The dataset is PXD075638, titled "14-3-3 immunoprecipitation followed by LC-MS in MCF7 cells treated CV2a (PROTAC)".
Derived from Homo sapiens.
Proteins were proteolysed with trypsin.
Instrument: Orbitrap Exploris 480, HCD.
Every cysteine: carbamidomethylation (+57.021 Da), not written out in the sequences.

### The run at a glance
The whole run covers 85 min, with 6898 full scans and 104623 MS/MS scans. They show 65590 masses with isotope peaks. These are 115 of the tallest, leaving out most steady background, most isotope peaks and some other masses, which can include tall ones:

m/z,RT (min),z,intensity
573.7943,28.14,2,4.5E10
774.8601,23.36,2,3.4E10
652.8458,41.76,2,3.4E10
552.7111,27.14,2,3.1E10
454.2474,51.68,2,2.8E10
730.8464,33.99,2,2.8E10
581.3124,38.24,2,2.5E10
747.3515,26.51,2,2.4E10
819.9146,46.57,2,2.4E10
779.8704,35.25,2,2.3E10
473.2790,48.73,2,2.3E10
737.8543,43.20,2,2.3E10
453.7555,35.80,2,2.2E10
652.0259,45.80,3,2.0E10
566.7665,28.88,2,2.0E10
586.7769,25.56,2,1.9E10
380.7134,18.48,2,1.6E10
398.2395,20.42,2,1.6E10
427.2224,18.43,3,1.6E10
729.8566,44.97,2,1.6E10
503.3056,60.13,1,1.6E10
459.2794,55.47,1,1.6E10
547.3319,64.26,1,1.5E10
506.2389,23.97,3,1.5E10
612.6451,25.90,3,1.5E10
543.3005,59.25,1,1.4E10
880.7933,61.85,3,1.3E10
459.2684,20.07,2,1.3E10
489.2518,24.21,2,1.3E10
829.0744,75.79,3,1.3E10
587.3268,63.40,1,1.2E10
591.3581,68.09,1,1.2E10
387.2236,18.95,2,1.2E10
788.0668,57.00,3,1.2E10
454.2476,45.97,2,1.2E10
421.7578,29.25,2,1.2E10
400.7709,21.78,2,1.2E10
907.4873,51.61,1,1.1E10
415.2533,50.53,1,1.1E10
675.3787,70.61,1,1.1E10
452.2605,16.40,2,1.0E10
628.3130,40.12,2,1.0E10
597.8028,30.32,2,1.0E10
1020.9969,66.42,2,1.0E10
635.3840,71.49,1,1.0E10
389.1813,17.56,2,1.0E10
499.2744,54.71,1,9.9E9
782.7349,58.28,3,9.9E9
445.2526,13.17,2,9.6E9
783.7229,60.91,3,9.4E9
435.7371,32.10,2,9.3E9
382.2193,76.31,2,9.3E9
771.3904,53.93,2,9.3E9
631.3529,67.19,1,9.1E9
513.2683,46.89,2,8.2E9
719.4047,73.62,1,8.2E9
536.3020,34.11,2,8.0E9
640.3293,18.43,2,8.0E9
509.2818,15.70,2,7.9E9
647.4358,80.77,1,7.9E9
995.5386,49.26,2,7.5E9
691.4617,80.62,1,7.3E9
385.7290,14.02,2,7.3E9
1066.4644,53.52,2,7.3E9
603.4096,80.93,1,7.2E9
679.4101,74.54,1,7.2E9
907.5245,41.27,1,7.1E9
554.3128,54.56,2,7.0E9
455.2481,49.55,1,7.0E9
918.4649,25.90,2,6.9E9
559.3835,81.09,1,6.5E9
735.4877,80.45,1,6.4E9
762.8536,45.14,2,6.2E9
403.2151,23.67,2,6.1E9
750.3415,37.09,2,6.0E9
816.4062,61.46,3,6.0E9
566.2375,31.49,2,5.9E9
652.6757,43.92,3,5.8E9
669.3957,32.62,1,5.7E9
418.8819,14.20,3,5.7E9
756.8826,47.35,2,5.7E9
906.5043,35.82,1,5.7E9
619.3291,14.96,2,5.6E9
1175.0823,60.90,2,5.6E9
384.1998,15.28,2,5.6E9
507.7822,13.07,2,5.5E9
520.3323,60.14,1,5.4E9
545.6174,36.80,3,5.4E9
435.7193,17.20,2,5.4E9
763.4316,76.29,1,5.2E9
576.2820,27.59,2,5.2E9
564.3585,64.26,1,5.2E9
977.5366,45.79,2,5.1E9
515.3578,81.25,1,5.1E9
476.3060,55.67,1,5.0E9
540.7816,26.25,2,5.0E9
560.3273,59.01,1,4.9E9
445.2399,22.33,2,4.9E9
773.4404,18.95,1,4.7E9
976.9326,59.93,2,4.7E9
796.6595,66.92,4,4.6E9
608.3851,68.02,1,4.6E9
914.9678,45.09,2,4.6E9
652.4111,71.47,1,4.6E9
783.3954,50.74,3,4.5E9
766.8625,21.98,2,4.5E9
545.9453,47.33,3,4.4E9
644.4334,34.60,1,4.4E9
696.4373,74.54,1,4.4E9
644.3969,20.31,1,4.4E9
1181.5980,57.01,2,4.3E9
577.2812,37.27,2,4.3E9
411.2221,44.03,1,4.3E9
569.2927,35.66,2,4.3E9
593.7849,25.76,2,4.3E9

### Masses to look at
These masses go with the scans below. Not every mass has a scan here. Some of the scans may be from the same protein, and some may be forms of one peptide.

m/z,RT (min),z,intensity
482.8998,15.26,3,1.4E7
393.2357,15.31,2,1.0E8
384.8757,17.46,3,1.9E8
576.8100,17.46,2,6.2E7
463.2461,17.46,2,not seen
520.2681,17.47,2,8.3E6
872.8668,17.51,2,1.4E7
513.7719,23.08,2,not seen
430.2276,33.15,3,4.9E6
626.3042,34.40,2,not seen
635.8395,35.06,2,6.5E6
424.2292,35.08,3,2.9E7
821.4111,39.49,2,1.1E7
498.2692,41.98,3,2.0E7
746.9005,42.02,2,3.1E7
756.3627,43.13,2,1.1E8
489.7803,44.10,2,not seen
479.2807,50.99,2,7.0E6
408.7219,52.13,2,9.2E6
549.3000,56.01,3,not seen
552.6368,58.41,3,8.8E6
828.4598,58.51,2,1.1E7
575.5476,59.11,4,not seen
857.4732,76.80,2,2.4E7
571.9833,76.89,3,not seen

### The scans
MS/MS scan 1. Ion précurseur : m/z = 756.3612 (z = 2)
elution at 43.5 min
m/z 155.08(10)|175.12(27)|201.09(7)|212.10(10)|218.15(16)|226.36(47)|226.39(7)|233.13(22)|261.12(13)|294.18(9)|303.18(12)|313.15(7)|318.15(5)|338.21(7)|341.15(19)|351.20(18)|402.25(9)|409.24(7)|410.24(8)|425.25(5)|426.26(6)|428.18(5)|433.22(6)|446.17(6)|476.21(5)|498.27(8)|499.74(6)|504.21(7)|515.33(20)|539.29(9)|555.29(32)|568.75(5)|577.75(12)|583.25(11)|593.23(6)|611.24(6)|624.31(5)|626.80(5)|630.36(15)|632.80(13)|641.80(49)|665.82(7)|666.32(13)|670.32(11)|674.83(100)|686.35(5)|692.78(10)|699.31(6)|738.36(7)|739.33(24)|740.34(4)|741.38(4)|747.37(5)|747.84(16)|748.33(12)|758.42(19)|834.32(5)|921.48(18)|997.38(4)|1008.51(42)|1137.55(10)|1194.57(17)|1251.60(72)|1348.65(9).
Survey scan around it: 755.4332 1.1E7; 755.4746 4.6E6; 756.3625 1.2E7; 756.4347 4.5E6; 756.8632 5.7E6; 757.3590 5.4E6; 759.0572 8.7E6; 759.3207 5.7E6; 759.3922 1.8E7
Assignment: YPGGESYQDLVQR
Conf.: 99%
From: 6-phosphofructo-2-kinase/fructose-2,6-bisphosphatase 2 (PFKFB2, O60825)
Explained peaks:
155.08	int. PG
175.12	y1+
212.10	int. PGG
233.13	a2+
261.12	b2+
303.18	y2+
318.15	b3+
341.15	int. PGGE
402.25	y3+
428.18	int. PGGES
476.21	a5+
504.21	b5+
515.33	y4+
630.36	y5+
665.82	y12-H2O++
666.32	y12-NH3++
674.83	y12++
758.42	y6+
921.48	y7+
1008.51	y8+
1137.55	y9+
1194.57	y10+
1251.60	y11+
1348.65	y12+

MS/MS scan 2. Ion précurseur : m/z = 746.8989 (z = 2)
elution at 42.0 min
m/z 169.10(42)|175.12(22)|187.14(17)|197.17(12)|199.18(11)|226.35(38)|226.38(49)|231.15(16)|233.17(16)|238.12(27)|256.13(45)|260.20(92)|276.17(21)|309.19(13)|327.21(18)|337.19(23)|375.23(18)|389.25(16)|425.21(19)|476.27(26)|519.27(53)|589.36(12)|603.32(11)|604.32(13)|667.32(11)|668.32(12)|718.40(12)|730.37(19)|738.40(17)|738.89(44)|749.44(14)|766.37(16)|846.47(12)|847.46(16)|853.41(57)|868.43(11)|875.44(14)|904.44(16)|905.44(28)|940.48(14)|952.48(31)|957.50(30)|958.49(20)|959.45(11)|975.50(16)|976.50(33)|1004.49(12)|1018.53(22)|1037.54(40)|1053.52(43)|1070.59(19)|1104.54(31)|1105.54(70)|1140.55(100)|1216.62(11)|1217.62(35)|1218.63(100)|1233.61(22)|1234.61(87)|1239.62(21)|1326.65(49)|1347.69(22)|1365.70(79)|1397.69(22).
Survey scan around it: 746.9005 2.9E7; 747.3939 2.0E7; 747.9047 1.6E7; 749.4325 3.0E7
Assignment: KFLEEQEITDLK
Conf.: 99%
From: 6-phosphofructo-2-kinase/fructose-2,6-bisphosphatase 2 (PFKFB2, O60825)
Explained peaks:
260.20	y2+
276.17	b2+
375.23	y3+
389.25	b3+
476.27	y4+
589.36	y5+
718.40	y6+
738.40	precursor-NH3++
846.47	y7+
904.44	b7+
957.50	y8-H2O+
975.50	y8+
1104.54	y9+
1217.62	y10+
1233.61	b10+
1347.69	y11-NH3+

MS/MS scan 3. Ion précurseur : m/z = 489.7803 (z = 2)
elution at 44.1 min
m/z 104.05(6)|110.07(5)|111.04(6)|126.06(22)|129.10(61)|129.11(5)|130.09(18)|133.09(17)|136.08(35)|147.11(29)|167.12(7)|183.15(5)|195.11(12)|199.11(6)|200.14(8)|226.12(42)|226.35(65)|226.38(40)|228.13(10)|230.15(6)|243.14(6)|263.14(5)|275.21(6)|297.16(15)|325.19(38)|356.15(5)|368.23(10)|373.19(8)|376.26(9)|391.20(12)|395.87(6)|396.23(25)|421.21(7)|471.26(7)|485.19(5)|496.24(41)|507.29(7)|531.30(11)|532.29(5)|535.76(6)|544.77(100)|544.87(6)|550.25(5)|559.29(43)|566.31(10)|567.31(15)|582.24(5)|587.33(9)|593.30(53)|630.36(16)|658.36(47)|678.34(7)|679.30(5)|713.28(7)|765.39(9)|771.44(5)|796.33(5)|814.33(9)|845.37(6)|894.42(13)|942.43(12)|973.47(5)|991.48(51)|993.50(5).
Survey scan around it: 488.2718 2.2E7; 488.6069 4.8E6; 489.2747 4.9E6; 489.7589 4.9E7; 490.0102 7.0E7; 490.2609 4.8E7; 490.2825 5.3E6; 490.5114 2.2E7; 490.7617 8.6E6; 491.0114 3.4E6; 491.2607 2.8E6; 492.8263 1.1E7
Assignment: unassigned
Part of the spectrum fits: APQVYVLPPPEEEMTKK/4 at m/z 489.76, with y1+ 147.11, y2+ 275.21, b3+ 297.16, y3+ 376.26, b4+ 396.23, y4+ 507.29, b5+ 559.29, b6+ 658.36, y6+ 765.39, b7+ 771.44, y7+ 894.42, y8+ 991.48

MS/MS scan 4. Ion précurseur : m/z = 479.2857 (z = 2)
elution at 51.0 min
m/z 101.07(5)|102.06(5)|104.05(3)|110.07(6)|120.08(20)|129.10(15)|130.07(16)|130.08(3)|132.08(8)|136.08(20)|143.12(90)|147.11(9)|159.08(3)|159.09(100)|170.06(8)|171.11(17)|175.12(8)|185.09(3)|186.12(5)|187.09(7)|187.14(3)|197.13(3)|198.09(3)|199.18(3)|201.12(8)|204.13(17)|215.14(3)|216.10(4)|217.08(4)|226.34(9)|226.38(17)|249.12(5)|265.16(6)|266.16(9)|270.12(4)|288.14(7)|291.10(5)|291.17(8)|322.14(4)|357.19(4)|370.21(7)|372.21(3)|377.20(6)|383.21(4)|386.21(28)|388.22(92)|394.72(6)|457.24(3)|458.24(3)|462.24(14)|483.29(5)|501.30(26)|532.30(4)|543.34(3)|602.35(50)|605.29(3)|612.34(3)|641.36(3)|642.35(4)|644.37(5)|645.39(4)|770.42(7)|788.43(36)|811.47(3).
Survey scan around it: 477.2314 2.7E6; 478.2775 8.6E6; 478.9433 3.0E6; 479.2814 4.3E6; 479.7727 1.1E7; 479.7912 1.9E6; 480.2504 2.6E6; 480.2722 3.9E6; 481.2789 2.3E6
Assignment: no peptide assigned
Part of the spectrum fits: GLWTLPSGK/2 at m/z 479.77, with y1+ 147.11, b2+ 171.11, y2+ 204.13, y3+ 291.17, b3+ 357.19, y4+ 388.22, b4+ 458.24, y5+ 501.30, y6+ 602.35, y7+ 788.43

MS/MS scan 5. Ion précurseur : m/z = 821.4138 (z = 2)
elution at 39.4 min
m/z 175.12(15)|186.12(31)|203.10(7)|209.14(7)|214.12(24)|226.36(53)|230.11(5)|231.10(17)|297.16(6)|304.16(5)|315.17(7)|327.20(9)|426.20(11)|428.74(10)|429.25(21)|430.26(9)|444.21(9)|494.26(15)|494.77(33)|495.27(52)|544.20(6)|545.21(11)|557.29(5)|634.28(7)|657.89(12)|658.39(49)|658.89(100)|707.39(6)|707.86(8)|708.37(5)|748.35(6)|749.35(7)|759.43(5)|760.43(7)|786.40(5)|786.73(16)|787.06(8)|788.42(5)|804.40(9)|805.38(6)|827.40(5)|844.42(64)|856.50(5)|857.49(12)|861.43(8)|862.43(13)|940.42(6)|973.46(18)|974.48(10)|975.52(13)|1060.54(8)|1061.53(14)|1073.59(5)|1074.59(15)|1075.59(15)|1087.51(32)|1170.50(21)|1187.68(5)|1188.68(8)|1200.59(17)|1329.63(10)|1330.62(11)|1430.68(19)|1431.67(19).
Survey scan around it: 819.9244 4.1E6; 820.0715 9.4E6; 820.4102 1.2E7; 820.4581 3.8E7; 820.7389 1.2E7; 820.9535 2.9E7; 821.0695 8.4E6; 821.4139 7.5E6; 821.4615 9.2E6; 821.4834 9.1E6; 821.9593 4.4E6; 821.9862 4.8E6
Assignment: AAVSEELKWWHER selected as M+1
Conf.: 35%
Could also be: anything else, probability 65%
From: Innate immunity activator protein (INAVA, Q3KP66), if the peptide is right
Explained peaks:
175.12	y1+
304.16	y2+
1200.59	b10+

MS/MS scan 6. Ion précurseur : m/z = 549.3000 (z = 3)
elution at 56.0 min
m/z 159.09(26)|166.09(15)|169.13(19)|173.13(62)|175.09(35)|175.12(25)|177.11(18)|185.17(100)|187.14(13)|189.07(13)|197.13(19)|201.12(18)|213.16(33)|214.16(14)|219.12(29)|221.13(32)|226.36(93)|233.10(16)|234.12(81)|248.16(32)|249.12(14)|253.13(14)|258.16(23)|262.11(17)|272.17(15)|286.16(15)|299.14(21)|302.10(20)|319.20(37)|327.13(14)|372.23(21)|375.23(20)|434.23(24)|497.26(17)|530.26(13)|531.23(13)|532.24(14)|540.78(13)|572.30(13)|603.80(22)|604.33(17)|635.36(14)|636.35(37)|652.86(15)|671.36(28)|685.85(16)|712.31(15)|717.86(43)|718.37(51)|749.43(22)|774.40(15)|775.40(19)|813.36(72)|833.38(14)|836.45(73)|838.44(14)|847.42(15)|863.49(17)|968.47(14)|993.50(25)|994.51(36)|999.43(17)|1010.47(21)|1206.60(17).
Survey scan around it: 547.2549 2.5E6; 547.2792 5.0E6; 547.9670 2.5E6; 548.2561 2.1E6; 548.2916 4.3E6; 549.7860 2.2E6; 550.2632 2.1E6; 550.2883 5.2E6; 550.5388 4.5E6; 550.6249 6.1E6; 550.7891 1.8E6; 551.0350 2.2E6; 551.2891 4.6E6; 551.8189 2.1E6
Assignment: IVYYLMNIHVQPR
Conf.: 99%
From: 6-phosphofructo-2-kinase/fructose-2,6-bisphosphatase 2 (PFKFB2, O60825) (or a close relative)
Explained peaks:
175.12	y1+
185.17	a2+
213.16	b2+
272.17	y2+
375.23	y6++
636.35	y5+
749.43	y6+
863.49	y7+
993.50	b8-NH3+
994.51	y8+

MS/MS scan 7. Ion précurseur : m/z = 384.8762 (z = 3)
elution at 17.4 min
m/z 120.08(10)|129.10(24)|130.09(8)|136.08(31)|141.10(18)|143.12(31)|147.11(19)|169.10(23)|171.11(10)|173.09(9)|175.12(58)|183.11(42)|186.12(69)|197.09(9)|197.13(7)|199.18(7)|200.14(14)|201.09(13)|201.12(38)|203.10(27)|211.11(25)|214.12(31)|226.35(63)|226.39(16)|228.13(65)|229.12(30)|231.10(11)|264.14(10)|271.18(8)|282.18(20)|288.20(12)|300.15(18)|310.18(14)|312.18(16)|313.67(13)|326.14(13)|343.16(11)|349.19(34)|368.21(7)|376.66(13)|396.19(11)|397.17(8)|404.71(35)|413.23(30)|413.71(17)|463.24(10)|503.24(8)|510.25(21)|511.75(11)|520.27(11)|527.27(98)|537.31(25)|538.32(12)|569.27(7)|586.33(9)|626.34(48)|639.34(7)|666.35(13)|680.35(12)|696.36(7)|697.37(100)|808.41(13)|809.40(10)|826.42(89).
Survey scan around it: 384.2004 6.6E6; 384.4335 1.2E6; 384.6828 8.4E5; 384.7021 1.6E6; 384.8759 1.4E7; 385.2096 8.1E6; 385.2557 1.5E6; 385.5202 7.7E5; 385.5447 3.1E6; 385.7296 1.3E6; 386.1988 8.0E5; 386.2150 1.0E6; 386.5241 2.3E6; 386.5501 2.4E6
Assignment: LNVEAVNTHR
Conf.: 99%
From: 6-phosphofructo-2-kinase/fructose-2,6-bisphosphatase 2 (PFKFB2, O60825) (or a close relative)
Explained peaks:
143.12	int. AV-CO
171.11	int. AV
173.09	int. EA-CO
175.12	y1+
186.12	int. NV-CO
200.14	a2+
201.09	int. EA
201.12	int. VE-CO
211.11	b2-NH3+
214.12	int. NV
228.13	b2+
229.12	int. VE
264.14	y4++
300.15	int. VEA
310.18	b3-NH3+
312.18	y2+
313.67	y5++
343.16	int. NVE
349.19	y6++
404.71	y7-H2O++
413.23	y3+
413.71	y7++
463.24	y8++
511.75	y9-NH3++
520.27	y9++
527.27	y4+
626.34	y5+
680.35	y6-NH3+
697.37	y6+
808.41	y7-H2O+
826.42	y7+

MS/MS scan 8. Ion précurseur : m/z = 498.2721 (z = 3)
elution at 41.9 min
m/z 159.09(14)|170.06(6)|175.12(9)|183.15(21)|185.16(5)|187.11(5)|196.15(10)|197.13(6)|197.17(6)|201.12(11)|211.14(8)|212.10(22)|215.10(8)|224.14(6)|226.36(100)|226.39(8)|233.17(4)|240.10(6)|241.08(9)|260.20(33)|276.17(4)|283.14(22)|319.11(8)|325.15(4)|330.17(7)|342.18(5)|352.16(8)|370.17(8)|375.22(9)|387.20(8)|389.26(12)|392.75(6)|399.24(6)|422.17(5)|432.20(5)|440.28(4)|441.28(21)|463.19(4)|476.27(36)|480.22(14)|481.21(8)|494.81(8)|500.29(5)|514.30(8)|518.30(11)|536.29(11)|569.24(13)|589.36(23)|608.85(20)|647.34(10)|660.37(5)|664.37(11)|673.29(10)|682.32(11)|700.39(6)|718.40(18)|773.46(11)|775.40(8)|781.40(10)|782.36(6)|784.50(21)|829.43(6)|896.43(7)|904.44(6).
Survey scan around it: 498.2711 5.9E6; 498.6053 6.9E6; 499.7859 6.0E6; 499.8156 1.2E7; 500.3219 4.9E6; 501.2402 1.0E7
Same neutral mass as scan 2, in a different charge state and at about the same time. Shared peaks include scan 2's b2+, b3+, b7+, y2+, y3+, y4+, y5+ and y6+.
Assignment: KFLEEQEITDLK
Conf.: 90%
From: 6-phosphofructo-2-kinase/fructose-2,6-bisphosphatase 2 (PFKFB2, O60825)
Explained peaks:
260.20	y2+
276.17	b2+
330.17	int. ITD
375.22	y3+
389.26	b3+
476.27	y4+
500.29	b4-H2O+
518.30	b4+
589.36	y5+
647.34	b5+
700.39	y6-H2O+
718.40	y6+
775.40	b6+
829.43	y7-NH3+
904.44	b7+

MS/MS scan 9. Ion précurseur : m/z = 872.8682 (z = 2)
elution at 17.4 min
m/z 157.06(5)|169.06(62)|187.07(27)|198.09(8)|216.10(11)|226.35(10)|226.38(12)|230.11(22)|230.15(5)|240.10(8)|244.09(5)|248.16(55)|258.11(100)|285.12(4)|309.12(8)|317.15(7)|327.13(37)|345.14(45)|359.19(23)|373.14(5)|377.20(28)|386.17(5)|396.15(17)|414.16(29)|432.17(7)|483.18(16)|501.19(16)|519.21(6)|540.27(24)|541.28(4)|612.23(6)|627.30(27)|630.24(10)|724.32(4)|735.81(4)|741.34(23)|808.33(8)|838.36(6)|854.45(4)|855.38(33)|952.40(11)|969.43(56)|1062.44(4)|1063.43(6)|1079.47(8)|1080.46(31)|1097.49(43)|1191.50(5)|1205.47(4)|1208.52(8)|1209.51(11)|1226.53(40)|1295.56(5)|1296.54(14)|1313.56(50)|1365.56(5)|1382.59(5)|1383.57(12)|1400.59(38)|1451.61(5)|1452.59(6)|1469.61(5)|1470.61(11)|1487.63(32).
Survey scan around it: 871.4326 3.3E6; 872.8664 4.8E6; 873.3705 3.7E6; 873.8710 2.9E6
Assignment: [Acetyl]-SGASSSEQNNNSYETK
Conf.: 99%
From: 6-phosphofructo-2-kinase/fructose-2,6-bisphosphatase 2 (PFKFB2, O60825)
Explained peaks:
169.06	b2-H2O+
187.07	b2+
198.09	int. GAS-H2O
216.10	int. GAS
230.11	a3+
230.15	y2-H2O+
240.10	b3-H2O+
248.16	y2+
258.11	b3+
317.15	a4+
327.13	b4-H2O+
345.14	b4+
359.19	y3-H2O+
377.20	y3+
414.16	b5-H2O+
432.17	b5+
501.19	b6-H2O+
519.21	b6+
540.27	y4+
627.30	y5+
630.24	b7-H2O+
724.32	y6-NH3+
735.81	y13-NH3++
741.34	y6+
838.36	y7-NH3+
855.38	y7+
952.40	y8-NH3+
969.43	y8+
1079.47	y9-H2O+
1080.46	y9-NH3+
1097.49	y9+
1205.47	b12+
1208.52	y10-H2O+
1209.51	y10-NH3+
1226.53	y10+
1295.56	y11-H2O+
1296.54	y11-NH3+
1313.56	y11+
1382.59	y12-H2O+
1383.57	y12-NH3+
1400.59	y12+
1469.61	y13-H2O+
1470.61	y13-NH3+
1487.63	y13+

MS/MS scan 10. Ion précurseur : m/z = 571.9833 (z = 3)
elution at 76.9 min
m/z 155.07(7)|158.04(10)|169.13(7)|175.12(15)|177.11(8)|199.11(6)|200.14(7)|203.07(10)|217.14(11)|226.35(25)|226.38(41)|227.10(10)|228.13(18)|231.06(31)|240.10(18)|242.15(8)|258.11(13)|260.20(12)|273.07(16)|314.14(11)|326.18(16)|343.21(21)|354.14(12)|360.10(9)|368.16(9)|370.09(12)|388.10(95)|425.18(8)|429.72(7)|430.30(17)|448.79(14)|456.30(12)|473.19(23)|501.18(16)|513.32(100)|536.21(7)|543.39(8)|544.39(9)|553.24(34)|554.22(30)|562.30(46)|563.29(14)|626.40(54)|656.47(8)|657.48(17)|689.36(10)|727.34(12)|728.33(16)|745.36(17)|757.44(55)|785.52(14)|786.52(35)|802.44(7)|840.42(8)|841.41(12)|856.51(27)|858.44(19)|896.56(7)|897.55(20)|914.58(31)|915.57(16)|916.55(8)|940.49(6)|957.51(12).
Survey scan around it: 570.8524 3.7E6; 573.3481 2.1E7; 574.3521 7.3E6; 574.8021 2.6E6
Assignment: MTNSPTLIVMIGLPAR
Conf.: 99%
From: 6-phosphofructo-2-kinase/fructose-2,6-bisphosphatase 2 (PFKFB2, O60825)
Explained peaks:
175.12	y1+
326.18	y3-NH3+
343.21	y3+
456.30	y4+
513.32	y5+
626.40	y6+
727.34	b7-H2O+
728.33	b7-NH3+
745.36	b7+
757.44	y7+
840.42	b8-H2O+
841.41	b8-NH3+
856.51	y8+
858.44	b8+
940.49	b9-NH3+
957.51	b9+

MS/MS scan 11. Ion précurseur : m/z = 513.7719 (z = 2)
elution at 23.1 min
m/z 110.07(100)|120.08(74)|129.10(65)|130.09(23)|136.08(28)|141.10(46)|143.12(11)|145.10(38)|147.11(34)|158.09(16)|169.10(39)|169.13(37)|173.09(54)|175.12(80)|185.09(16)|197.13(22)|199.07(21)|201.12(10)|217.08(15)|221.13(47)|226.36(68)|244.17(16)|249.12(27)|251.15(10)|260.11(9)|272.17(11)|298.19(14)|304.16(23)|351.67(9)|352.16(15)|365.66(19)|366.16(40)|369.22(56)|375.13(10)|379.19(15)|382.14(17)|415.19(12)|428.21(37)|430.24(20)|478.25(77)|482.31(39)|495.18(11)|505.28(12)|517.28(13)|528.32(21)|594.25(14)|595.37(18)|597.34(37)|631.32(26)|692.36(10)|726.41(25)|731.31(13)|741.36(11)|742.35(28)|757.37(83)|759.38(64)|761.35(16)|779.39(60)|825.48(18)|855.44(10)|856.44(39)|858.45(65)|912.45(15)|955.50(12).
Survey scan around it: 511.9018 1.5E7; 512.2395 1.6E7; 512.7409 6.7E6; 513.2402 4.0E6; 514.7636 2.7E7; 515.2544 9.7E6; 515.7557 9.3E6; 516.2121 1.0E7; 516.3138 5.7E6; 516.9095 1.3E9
Assignment: APVQNSPWK
Conf.: 99%
From: Innate immunity activator protein (INAVA, Q3KP66)
Explained peaks:
129.10	y1-H2O+
130.09	y1-NH3+
141.10	a2+
147.11	y1+
169.10	b2+
430.24	y3+
478.25	y8++
517.28	y4+
631.32	y5+
741.36	y6-H2O+
742.35	y6-NH3+
759.38	y6+
858.45	y7+
955.50	y8+
Another precursor seems to contribute: TAVCDIPPR/2 at m/z 514.76, with b2+ 173.09, y1+ 175.12, y3+ 369.22, y4+ 482.31, y5+ 597.34, y6+ 757.37, y7+ 856.44

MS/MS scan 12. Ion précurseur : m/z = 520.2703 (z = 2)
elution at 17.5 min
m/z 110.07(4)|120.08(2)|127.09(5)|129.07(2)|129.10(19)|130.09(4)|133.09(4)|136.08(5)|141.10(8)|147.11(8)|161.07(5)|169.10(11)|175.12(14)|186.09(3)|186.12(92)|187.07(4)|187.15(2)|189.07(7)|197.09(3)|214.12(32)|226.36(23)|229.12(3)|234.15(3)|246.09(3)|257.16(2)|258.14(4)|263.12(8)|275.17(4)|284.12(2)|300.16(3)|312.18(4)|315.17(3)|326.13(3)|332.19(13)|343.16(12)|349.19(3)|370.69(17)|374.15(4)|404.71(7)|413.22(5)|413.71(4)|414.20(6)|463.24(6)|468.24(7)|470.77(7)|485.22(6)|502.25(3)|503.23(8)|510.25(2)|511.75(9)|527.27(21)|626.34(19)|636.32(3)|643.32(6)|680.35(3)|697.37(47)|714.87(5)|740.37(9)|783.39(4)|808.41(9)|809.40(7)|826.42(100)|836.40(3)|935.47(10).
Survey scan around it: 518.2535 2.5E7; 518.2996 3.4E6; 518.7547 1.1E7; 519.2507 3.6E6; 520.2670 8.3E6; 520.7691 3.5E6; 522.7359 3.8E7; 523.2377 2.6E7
Against scan 7, this peptide measures about 113.08 Da lighter. The two peak together, so the shorter may have broken off the longer in the ion source. The peaks in common include scan 7's y3+, y4+, y5+, y6+, y6++, y7+, y7++ and y8++.
Assignment: NVEAVNTHR
Conf.: 99%
From: 6-phosphofructo-2-kinase/fructose-2,6-bisphosphatase 2 (PFKFB2, O60825) (or a close relative)
Explained peaks:
110.07	imm. H
175.12	y1+
186.12	a2+
197.09	b2-NH3+
214.12	b2+
229.12	int. VE
300.16	int. VEA
312.18	y2+
315.17	a3+
326.13	b3-NH3+
343.16	b3+
349.19	y6++
404.71	y7-H2O++
413.22	y3+
413.71	y7++
414.20	b4+
463.24	y8++
510.25	y4-NH3+
527.27	y4+
626.34	y5+
680.35	y6-NH3+
697.37	y6+
808.41	y7-H2O+
809.40	y7-NH3+
826.42	y7+

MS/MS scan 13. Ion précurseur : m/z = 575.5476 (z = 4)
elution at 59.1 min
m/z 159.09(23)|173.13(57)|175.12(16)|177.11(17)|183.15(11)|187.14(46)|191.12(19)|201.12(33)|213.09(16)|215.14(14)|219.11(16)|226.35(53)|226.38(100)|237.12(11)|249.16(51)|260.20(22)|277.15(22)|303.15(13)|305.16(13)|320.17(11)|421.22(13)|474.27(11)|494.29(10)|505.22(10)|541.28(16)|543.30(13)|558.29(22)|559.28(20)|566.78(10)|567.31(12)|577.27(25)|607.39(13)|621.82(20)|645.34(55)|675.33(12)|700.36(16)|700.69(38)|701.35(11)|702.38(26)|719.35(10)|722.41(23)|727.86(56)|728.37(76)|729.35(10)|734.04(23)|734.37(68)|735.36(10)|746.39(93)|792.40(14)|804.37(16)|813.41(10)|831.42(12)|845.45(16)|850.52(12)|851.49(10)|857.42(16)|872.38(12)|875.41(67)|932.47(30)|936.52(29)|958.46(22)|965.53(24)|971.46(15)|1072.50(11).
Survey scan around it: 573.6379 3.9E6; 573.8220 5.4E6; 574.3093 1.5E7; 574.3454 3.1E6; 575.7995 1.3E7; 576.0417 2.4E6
Assignment: VTYRPLDPDNYDKDLSFIK
Conf.: 99%
From: 6-phosphofructo-2-kinase/fructose-2,6-bisphosphatase 2 (PFKFB2, O60825)
Explained peaks:
173.13	a2+
201.12	b2+
260.20	y2+
421.22	int. TYR
474.27	y8-H2O++
494.29	y4+
607.39	y5+
621.82	y10++
700.36	y17+++
700.69	y17+++ 13C
719.35	y12-NH3++
722.41	y6+
727.86	y12++
728.37	y12++ 13C
734.04	y18+++
845.45	b7+
850.52	y7+
965.53	y8+

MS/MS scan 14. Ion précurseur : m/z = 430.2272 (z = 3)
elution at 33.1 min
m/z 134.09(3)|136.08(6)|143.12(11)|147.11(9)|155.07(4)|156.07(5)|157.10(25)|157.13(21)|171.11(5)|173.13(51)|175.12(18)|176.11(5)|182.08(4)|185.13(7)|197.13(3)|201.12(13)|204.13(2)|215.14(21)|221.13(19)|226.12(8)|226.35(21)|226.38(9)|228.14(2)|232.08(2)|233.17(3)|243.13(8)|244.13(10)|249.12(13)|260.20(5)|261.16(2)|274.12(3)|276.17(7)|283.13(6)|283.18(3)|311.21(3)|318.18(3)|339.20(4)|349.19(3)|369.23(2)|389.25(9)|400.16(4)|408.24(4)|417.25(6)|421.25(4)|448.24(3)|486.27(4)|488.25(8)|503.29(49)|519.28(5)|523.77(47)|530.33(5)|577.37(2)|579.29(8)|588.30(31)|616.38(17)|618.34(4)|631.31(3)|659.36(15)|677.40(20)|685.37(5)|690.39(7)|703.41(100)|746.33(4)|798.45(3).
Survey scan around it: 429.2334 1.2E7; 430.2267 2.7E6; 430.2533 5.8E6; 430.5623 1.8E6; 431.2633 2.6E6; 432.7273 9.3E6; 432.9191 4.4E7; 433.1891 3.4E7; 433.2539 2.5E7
Assignment: LEACLEELRR
Conf.: 99%
From: Innate immunity activator protein (INAVA, Q3KP66)
Explained peaks:
175.12	y1+
215.14	a2+
243.13	b2+
408.24	y6++
488.25	y7++
523.77	y8++
579.29	y9-H2O++
588.30	y9++
798.45	y6-NH3+
Another precursor seems to contribute: GVSLNLTR/2 at m/z 430.25, with b2+ 157.10, b3+ 244.13, y2+ 276.17, y3+ 389.25, y4+ 503.29, y5+ 616.38, y6+ 703.41

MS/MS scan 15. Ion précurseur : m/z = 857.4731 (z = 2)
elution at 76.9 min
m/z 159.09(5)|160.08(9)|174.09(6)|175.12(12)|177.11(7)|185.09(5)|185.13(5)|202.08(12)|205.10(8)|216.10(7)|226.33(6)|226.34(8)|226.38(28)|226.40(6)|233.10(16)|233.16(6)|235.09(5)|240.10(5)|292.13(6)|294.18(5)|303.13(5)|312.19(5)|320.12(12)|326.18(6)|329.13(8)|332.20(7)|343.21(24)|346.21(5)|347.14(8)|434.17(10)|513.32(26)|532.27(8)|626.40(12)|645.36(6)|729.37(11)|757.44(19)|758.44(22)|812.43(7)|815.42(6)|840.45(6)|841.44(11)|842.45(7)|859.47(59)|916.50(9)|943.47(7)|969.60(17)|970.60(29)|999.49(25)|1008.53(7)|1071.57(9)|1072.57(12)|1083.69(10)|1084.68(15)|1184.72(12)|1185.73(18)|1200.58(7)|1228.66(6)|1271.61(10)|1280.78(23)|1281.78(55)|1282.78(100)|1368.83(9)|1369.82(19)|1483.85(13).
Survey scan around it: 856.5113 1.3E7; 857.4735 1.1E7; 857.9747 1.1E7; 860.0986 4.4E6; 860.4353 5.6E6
Same neutral mass as scan 10, at another charge and at about the same time. The peaks in common include scan 10's y1+, y3+, y5+, y6+ and y7+.
Assignment: MTNSPTLIVMIGLPAR
Conf.: 99%
From: 6-phosphofructo-2-kinase/fructose-2,6-bisphosphatase 2 (PFKFB2, O60825)
Explained peaks:
175.12	y1+
205.10	a2+
233.10	b2+
294.18	int. PTL-H2O
303.13	int. TNS
312.19	int. PTL
326.18	y3-NH3+
329.13	b3-H2O+
343.21	y3+
347.14	b3+
434.17	b4+
513.32	y5+
626.40	y6+
757.44	y7+
969.60	y9+
1280.78	y12+

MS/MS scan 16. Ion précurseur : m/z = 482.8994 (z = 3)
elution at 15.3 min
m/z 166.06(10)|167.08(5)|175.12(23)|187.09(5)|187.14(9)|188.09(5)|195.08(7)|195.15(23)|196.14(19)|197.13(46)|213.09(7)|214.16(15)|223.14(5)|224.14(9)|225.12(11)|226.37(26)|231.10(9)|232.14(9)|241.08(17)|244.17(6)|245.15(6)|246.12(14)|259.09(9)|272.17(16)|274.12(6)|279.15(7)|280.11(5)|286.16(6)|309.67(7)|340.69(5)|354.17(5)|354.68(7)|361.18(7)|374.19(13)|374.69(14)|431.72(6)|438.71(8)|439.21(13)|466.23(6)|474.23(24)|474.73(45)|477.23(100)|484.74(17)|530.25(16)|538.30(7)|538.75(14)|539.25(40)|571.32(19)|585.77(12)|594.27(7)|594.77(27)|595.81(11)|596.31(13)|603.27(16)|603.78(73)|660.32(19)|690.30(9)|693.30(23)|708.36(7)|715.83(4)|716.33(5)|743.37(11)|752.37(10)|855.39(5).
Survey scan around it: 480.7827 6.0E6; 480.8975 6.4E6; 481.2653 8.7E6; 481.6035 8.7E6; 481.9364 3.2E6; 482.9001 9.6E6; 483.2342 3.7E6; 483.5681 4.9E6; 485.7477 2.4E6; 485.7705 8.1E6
Assignment: not identified

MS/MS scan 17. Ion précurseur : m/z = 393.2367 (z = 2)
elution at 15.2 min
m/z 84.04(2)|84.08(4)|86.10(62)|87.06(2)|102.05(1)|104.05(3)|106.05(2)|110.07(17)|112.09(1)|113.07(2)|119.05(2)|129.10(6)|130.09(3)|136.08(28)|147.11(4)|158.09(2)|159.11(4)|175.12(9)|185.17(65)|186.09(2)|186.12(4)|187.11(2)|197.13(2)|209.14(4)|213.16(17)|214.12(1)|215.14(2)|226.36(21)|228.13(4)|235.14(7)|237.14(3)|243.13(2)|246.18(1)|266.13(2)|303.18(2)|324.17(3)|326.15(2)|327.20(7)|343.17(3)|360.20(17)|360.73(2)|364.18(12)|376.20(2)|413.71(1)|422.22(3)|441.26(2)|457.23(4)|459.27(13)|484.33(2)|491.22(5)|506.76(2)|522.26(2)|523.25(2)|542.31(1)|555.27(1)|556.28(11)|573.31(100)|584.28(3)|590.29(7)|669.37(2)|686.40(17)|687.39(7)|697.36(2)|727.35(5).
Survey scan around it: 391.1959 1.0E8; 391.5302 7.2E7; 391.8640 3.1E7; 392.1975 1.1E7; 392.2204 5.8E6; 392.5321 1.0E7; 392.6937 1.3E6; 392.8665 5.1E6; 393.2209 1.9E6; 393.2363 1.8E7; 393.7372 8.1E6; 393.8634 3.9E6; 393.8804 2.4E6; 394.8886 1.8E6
Assignment: VINVGQR
Conf.: 99%
From: 6-phosphofructo-2-kinase/fructose-2,6-bisphosphatase 2 (PFKFB2, O60825)
Explained peaks:
84.04	imm. Q-NH3
86.10	imm. L/I
87.06	imm. N
112.09	imm. R-NH3
158.09	y1-NH3+
175.12	y1+
185.17	a2+
186.09	int. GQ
186.12	int. NV-CO
213.16	b2+
214.12	int. NV
228.13	int. IN
303.18	y2+
327.20	b3+
343.17	y3-NH3+
360.20	y3+
459.27	y4+
556.28	y5-NH3+
573.31	y5+
669.37	y6-NH3+
686.40	y6+
Another precursor seems to contribute: YVSVHVDNSR/3 at m/z 392.53, with y3+ 376.20, y4+ 491.22, y5+ 590.29, y6+ 727.35

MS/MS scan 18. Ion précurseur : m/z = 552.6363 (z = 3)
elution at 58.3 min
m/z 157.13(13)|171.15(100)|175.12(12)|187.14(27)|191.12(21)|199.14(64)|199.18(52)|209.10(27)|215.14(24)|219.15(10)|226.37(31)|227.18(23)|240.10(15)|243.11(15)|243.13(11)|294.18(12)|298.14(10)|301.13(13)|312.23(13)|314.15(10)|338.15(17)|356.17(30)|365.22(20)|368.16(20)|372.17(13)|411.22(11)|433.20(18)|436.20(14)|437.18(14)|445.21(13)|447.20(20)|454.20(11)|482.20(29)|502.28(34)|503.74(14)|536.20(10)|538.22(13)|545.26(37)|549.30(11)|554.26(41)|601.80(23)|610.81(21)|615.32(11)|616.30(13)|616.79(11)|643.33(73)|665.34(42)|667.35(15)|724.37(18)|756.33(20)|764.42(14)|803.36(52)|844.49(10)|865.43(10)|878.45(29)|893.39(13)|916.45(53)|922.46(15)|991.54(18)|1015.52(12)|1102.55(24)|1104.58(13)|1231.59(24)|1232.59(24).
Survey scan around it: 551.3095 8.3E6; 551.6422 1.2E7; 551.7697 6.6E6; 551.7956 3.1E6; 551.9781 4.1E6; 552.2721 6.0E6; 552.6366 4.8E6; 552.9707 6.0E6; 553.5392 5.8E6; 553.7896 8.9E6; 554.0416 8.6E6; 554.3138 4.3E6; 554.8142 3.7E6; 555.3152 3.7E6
Assignment: VVIIESVLCPSHFR
Conf.: 99%
From: Actin-related protein 10 (ACTR10, Q9NZ32)
Explained peaks:
171.15	a2+
175.12	y1+
199.14	b2+
312.23	b3+
372.17	int. SHF
616.30	y10++
643.33	y5+
803.36	y6+
916.45	y7+
1015.52	y8+
1102.55	y9+
1231.59	y10+
1232.59	y10+ 13C
Another precursor seems to contribute: FAHIDGDHLTLLNVYHAFK/4 at m/z 553.54, with y2+ 294.18, b3+ 356.17, y3+ 365.22, y4+ 502.28, y5+ 665.34, b7+ 756.33, y7+ 878.45, b8+ 893.39, y8+ 991.54

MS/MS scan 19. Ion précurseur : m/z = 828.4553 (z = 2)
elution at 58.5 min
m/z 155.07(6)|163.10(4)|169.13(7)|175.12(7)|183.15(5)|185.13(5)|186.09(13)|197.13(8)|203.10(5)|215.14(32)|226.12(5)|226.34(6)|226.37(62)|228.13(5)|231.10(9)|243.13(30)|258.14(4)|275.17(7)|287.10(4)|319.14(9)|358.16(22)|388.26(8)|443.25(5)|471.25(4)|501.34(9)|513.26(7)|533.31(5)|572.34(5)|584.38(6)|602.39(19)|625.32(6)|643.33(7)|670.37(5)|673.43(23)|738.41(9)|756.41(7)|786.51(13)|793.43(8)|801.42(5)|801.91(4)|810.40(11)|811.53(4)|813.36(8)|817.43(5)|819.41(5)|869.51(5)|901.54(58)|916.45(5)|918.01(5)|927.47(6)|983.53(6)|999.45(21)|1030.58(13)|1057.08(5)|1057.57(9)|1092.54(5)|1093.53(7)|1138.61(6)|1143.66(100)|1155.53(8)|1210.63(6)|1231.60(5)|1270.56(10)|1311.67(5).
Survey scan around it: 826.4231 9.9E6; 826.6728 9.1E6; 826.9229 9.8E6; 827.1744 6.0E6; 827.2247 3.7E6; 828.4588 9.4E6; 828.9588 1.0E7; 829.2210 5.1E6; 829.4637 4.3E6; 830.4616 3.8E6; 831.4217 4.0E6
The same neutral mass as scan 18, at another charge and at about the same time. The peaks in common include scan 18's y1+, y5+, y7+ and y10+.
Assignment: VVIIESVLCPSHFR
Conf.: 90%
From: Actin-related protein 10 (ACTR10, Q9NZ32)
Explained peaks:
175.12	y1+
625.32	y5-H2O+
643.33	y5+
916.45	y7+
1231.60	y10+

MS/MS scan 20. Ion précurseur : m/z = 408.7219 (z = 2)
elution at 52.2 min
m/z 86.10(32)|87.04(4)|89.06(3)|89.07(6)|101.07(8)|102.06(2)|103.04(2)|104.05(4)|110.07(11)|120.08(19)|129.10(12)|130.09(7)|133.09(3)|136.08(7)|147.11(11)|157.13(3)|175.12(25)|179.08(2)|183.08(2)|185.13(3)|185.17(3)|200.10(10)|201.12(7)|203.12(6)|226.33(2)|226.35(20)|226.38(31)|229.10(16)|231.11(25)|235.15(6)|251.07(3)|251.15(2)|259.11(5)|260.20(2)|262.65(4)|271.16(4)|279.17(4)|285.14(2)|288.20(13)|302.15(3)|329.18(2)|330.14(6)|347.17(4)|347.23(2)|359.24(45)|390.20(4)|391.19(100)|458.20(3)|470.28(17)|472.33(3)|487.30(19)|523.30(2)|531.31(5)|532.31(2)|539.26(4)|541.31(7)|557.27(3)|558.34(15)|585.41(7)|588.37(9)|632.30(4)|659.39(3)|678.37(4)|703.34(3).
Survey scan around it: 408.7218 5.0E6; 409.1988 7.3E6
Assignment: [Gln->pyro-Glu]-QFAQALR
Conf.: 99%
From: 6-phosphofructo-2-kinase/fructose-2,6-bisphosphatase 2 (PFKFB2, O60825)
Explained peaks:
86.10	imm. L/I
101.07	imm. Q
120.08	imm. F
175.12	y1+
231.11	a2+
259.11	b2+
271.16	y5-NH3++
288.20	y2+
302.15	a3+
330.14	b3+
347.17	int. FAQ
359.24	y3+
458.20	b4+
470.28	y4-NH3+
487.30	y4+
541.31	y5-NH3+
558.34	y5+

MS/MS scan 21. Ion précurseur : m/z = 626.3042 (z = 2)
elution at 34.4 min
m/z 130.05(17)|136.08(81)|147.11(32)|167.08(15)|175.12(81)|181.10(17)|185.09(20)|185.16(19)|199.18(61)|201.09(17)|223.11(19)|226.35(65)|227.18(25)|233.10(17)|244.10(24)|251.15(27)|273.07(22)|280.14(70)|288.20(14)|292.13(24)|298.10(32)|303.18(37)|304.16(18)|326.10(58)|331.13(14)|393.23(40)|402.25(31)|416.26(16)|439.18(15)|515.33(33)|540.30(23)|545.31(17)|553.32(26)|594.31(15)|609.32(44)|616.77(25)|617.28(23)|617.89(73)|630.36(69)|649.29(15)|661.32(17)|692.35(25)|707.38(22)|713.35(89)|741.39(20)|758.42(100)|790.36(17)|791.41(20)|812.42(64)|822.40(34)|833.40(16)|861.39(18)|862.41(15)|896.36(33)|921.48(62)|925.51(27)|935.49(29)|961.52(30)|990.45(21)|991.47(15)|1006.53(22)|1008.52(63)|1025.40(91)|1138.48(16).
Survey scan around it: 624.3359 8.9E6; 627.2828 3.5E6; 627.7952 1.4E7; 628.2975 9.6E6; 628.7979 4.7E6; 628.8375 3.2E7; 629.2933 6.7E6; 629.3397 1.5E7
Relative to scan 1, the neutral mass is about 260.11 Da lighter. Recurring here: that scan's y1+, y2+, y3+, y4+, y5+, y6+, y7+ and y8+. Shifted by that mass: scan 1's b5+ to 244.10 (b3+ here).
Assignment: GGESYQDLVQR
Conf.: 99%
From: 6-phosphofructo-2-kinase/fructose-2,6-bisphosphatase 2 (PFKFB2, O60825)
Explained peaks:
136.08	imm. Y
175.12	y1+
244.10	b3+
303.18	y2+
331.13	b4+
402.25	y3+
515.33	y4+
630.36	y5+
741.39	y6-NH3+
758.42	y6+
921.48	y7+
1008.52	y8+

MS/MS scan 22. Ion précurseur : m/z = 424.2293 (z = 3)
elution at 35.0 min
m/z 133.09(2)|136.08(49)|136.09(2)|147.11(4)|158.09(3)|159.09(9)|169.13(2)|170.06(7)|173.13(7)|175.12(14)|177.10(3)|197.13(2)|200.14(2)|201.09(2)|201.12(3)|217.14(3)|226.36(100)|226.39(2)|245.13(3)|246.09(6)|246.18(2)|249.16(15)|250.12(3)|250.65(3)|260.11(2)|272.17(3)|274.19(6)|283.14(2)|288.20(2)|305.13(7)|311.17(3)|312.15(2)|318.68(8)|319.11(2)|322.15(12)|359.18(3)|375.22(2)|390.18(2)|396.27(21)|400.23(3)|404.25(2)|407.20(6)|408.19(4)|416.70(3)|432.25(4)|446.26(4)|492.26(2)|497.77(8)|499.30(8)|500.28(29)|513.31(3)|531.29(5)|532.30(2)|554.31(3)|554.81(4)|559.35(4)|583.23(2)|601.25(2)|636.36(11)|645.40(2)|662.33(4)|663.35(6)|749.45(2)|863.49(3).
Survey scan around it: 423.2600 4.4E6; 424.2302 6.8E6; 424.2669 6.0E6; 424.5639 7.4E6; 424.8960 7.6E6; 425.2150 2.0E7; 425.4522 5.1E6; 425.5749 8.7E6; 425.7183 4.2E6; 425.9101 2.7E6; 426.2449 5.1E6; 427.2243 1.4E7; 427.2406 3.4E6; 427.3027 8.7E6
Compared with scan 6, the neutral mass is about 375.21 Da lighter. Shared peaks include that scan's y1+, y2+, y5+, y6+, y6++ and y7+.
Assignment: YLMNIHVQPR
Conf.: 99%
From: 6-phosphofructo-2-kinase/fructose-2,6-bisphosphatase 2 (PFKFB2, O60825) (or a close relative)
Explained peaks:
136.08	imm. Y
158.09	y1-NH3+
175.12	y1+
249.16	a2+
272.17	y2+
318.68	y5++
359.18	int. LMN
375.22	y6++
390.18	b3-H2O+
400.23	y3+
432.25	y7++
497.77	y8++
499.30	y4+
554.31	y9++
554.81	y9++ 13C
636.36	y5+
749.45	y6+
863.49	y7+

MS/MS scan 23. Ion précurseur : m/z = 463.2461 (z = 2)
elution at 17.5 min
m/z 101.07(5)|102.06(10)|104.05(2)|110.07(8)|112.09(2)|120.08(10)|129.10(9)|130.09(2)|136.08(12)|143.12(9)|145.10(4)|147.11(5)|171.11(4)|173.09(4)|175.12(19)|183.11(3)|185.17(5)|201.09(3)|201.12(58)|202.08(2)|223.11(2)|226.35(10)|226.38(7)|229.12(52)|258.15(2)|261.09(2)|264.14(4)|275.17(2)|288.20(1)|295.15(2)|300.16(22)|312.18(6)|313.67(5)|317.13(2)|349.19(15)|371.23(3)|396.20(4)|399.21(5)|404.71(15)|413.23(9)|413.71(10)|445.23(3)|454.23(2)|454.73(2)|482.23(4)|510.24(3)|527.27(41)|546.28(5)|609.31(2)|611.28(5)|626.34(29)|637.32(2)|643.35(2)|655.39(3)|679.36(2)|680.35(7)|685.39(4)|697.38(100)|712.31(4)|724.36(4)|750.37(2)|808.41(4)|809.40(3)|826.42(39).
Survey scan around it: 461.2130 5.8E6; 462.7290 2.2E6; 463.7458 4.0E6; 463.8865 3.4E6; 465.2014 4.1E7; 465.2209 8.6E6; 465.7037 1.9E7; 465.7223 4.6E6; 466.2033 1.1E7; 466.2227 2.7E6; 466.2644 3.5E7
Relative to scan 12, this peptide measures about 114.05 Da lighter. Recurring here: that scan's y2+, y3+, y4+, y5+, y6+, y6++, y7+ and y7++. Shifted by that mass: that scan's b3+ to 229.12 (b2+ here), b4+ to 300.16 (b3+ here).
Assignment: VEAVNTHR
Conf.: 99%
From: 6-phosphofructo-2-kinase/fructose-2,6-bisphosphatase 2 (PFKFB2, O60825) (or a close relative)
Explained peaks:
102.06	imm. E
110.07	imm. H
112.09	imm. R-NH3
143.12	int. AV-CO
171.11	int. AV
175.12	y1+
201.12	a2+
229.12	b2+
264.14	y4++
295.15	y2-NH3+
300.16	b3+
312.18	y2+
313.67	y5++
349.19	y6++
396.20	y3-NH3+
404.71	y7-H2O++
413.23	y3+
413.71	y7++
510.24	y4-NH3+
527.27	y4+
609.31	y5-NH3+
626.34	y5+
679.36	y6-H2O+
680.35	y6-NH3+
697.38	y6+
808.41	y7-H2O+
809.40	y7-NH3+
826.42	y7+

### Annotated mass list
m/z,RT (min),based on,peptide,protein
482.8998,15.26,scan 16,unknown,-
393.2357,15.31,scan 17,VINVGQR,PFKFB2
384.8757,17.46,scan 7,LNVEAVNTHR,PFKFB2 (or a close relative)
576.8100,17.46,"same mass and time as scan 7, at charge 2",LNVEAVNTHR,PFKFB2 (or a close relative)
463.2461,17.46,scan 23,VEAVNTHR,PFKFB2 (or a close relative)
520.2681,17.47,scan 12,NVEAVNTHR,PFKFB2 (or a close relative)
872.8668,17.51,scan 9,[Acetyl]-SGASSSEQNNNSYETK,PFKFB2
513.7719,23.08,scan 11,APVQNSPWK,INAVA
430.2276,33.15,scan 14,LEACLEELRR,INAVA
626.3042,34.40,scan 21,GGESYQDLVQR,PFKFB2
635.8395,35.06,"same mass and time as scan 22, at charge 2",YLMNIHVQPR,PFKFB2 (or a close relative)
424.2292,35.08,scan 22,YLMNIHVQPR,PFKFB2 (or a close relative)
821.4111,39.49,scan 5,AAVSEELKWWHER selected as M+1 (only a guess),"INAVA, if the peptide is right"
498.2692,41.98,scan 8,KFLEEQEITDLK,PFKFB2
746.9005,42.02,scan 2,KFLEEQEITDLK,PFKFB2
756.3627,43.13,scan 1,YPGGESYQDLVQR,PFKFB2
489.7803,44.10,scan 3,unknown,-
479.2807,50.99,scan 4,unknown,-
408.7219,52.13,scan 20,[Gln->pyro-Glu]-QFAQALR,PFKFB2
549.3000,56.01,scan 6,IVYYLMNIHVQPR,PFKFB2 (or a close relative)
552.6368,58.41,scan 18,VVIIESVLCPSHFR,ACTR10
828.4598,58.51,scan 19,VVIIESVLCPSHFR,ACTR10
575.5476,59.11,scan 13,VTYRPLDPDNYDKDLSFIK,PFKFB2
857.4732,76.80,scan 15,MTNSPTLIVMIGLPAR,PFKFB2
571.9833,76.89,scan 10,MTNSPTLIVMIGLPAR,PFKFB2

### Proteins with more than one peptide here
- Scans 1, 2, 6, 7, 8, 9, 10, 12, 13, 15, 17, 20, 21, 22 and 23: 13 peptides of 6-phosphofructo-2-kinase/fructose-2,6-bisphosphatase 2 (PFKFB2, O60825). These scans cover residues 2-17, 34-49, 199-224, 238-250, 280-298, 360-372 and 437-446 of its 505 residues. 5 of the peptides could also come from a close relative.
- Scans 11 and 14: 2 peptides of Innate immunity activator protein (INAVA, Q3KP66). These scans cover residues 130-139 and 317-325 of its 663 residues. Scan 5 may belong here too.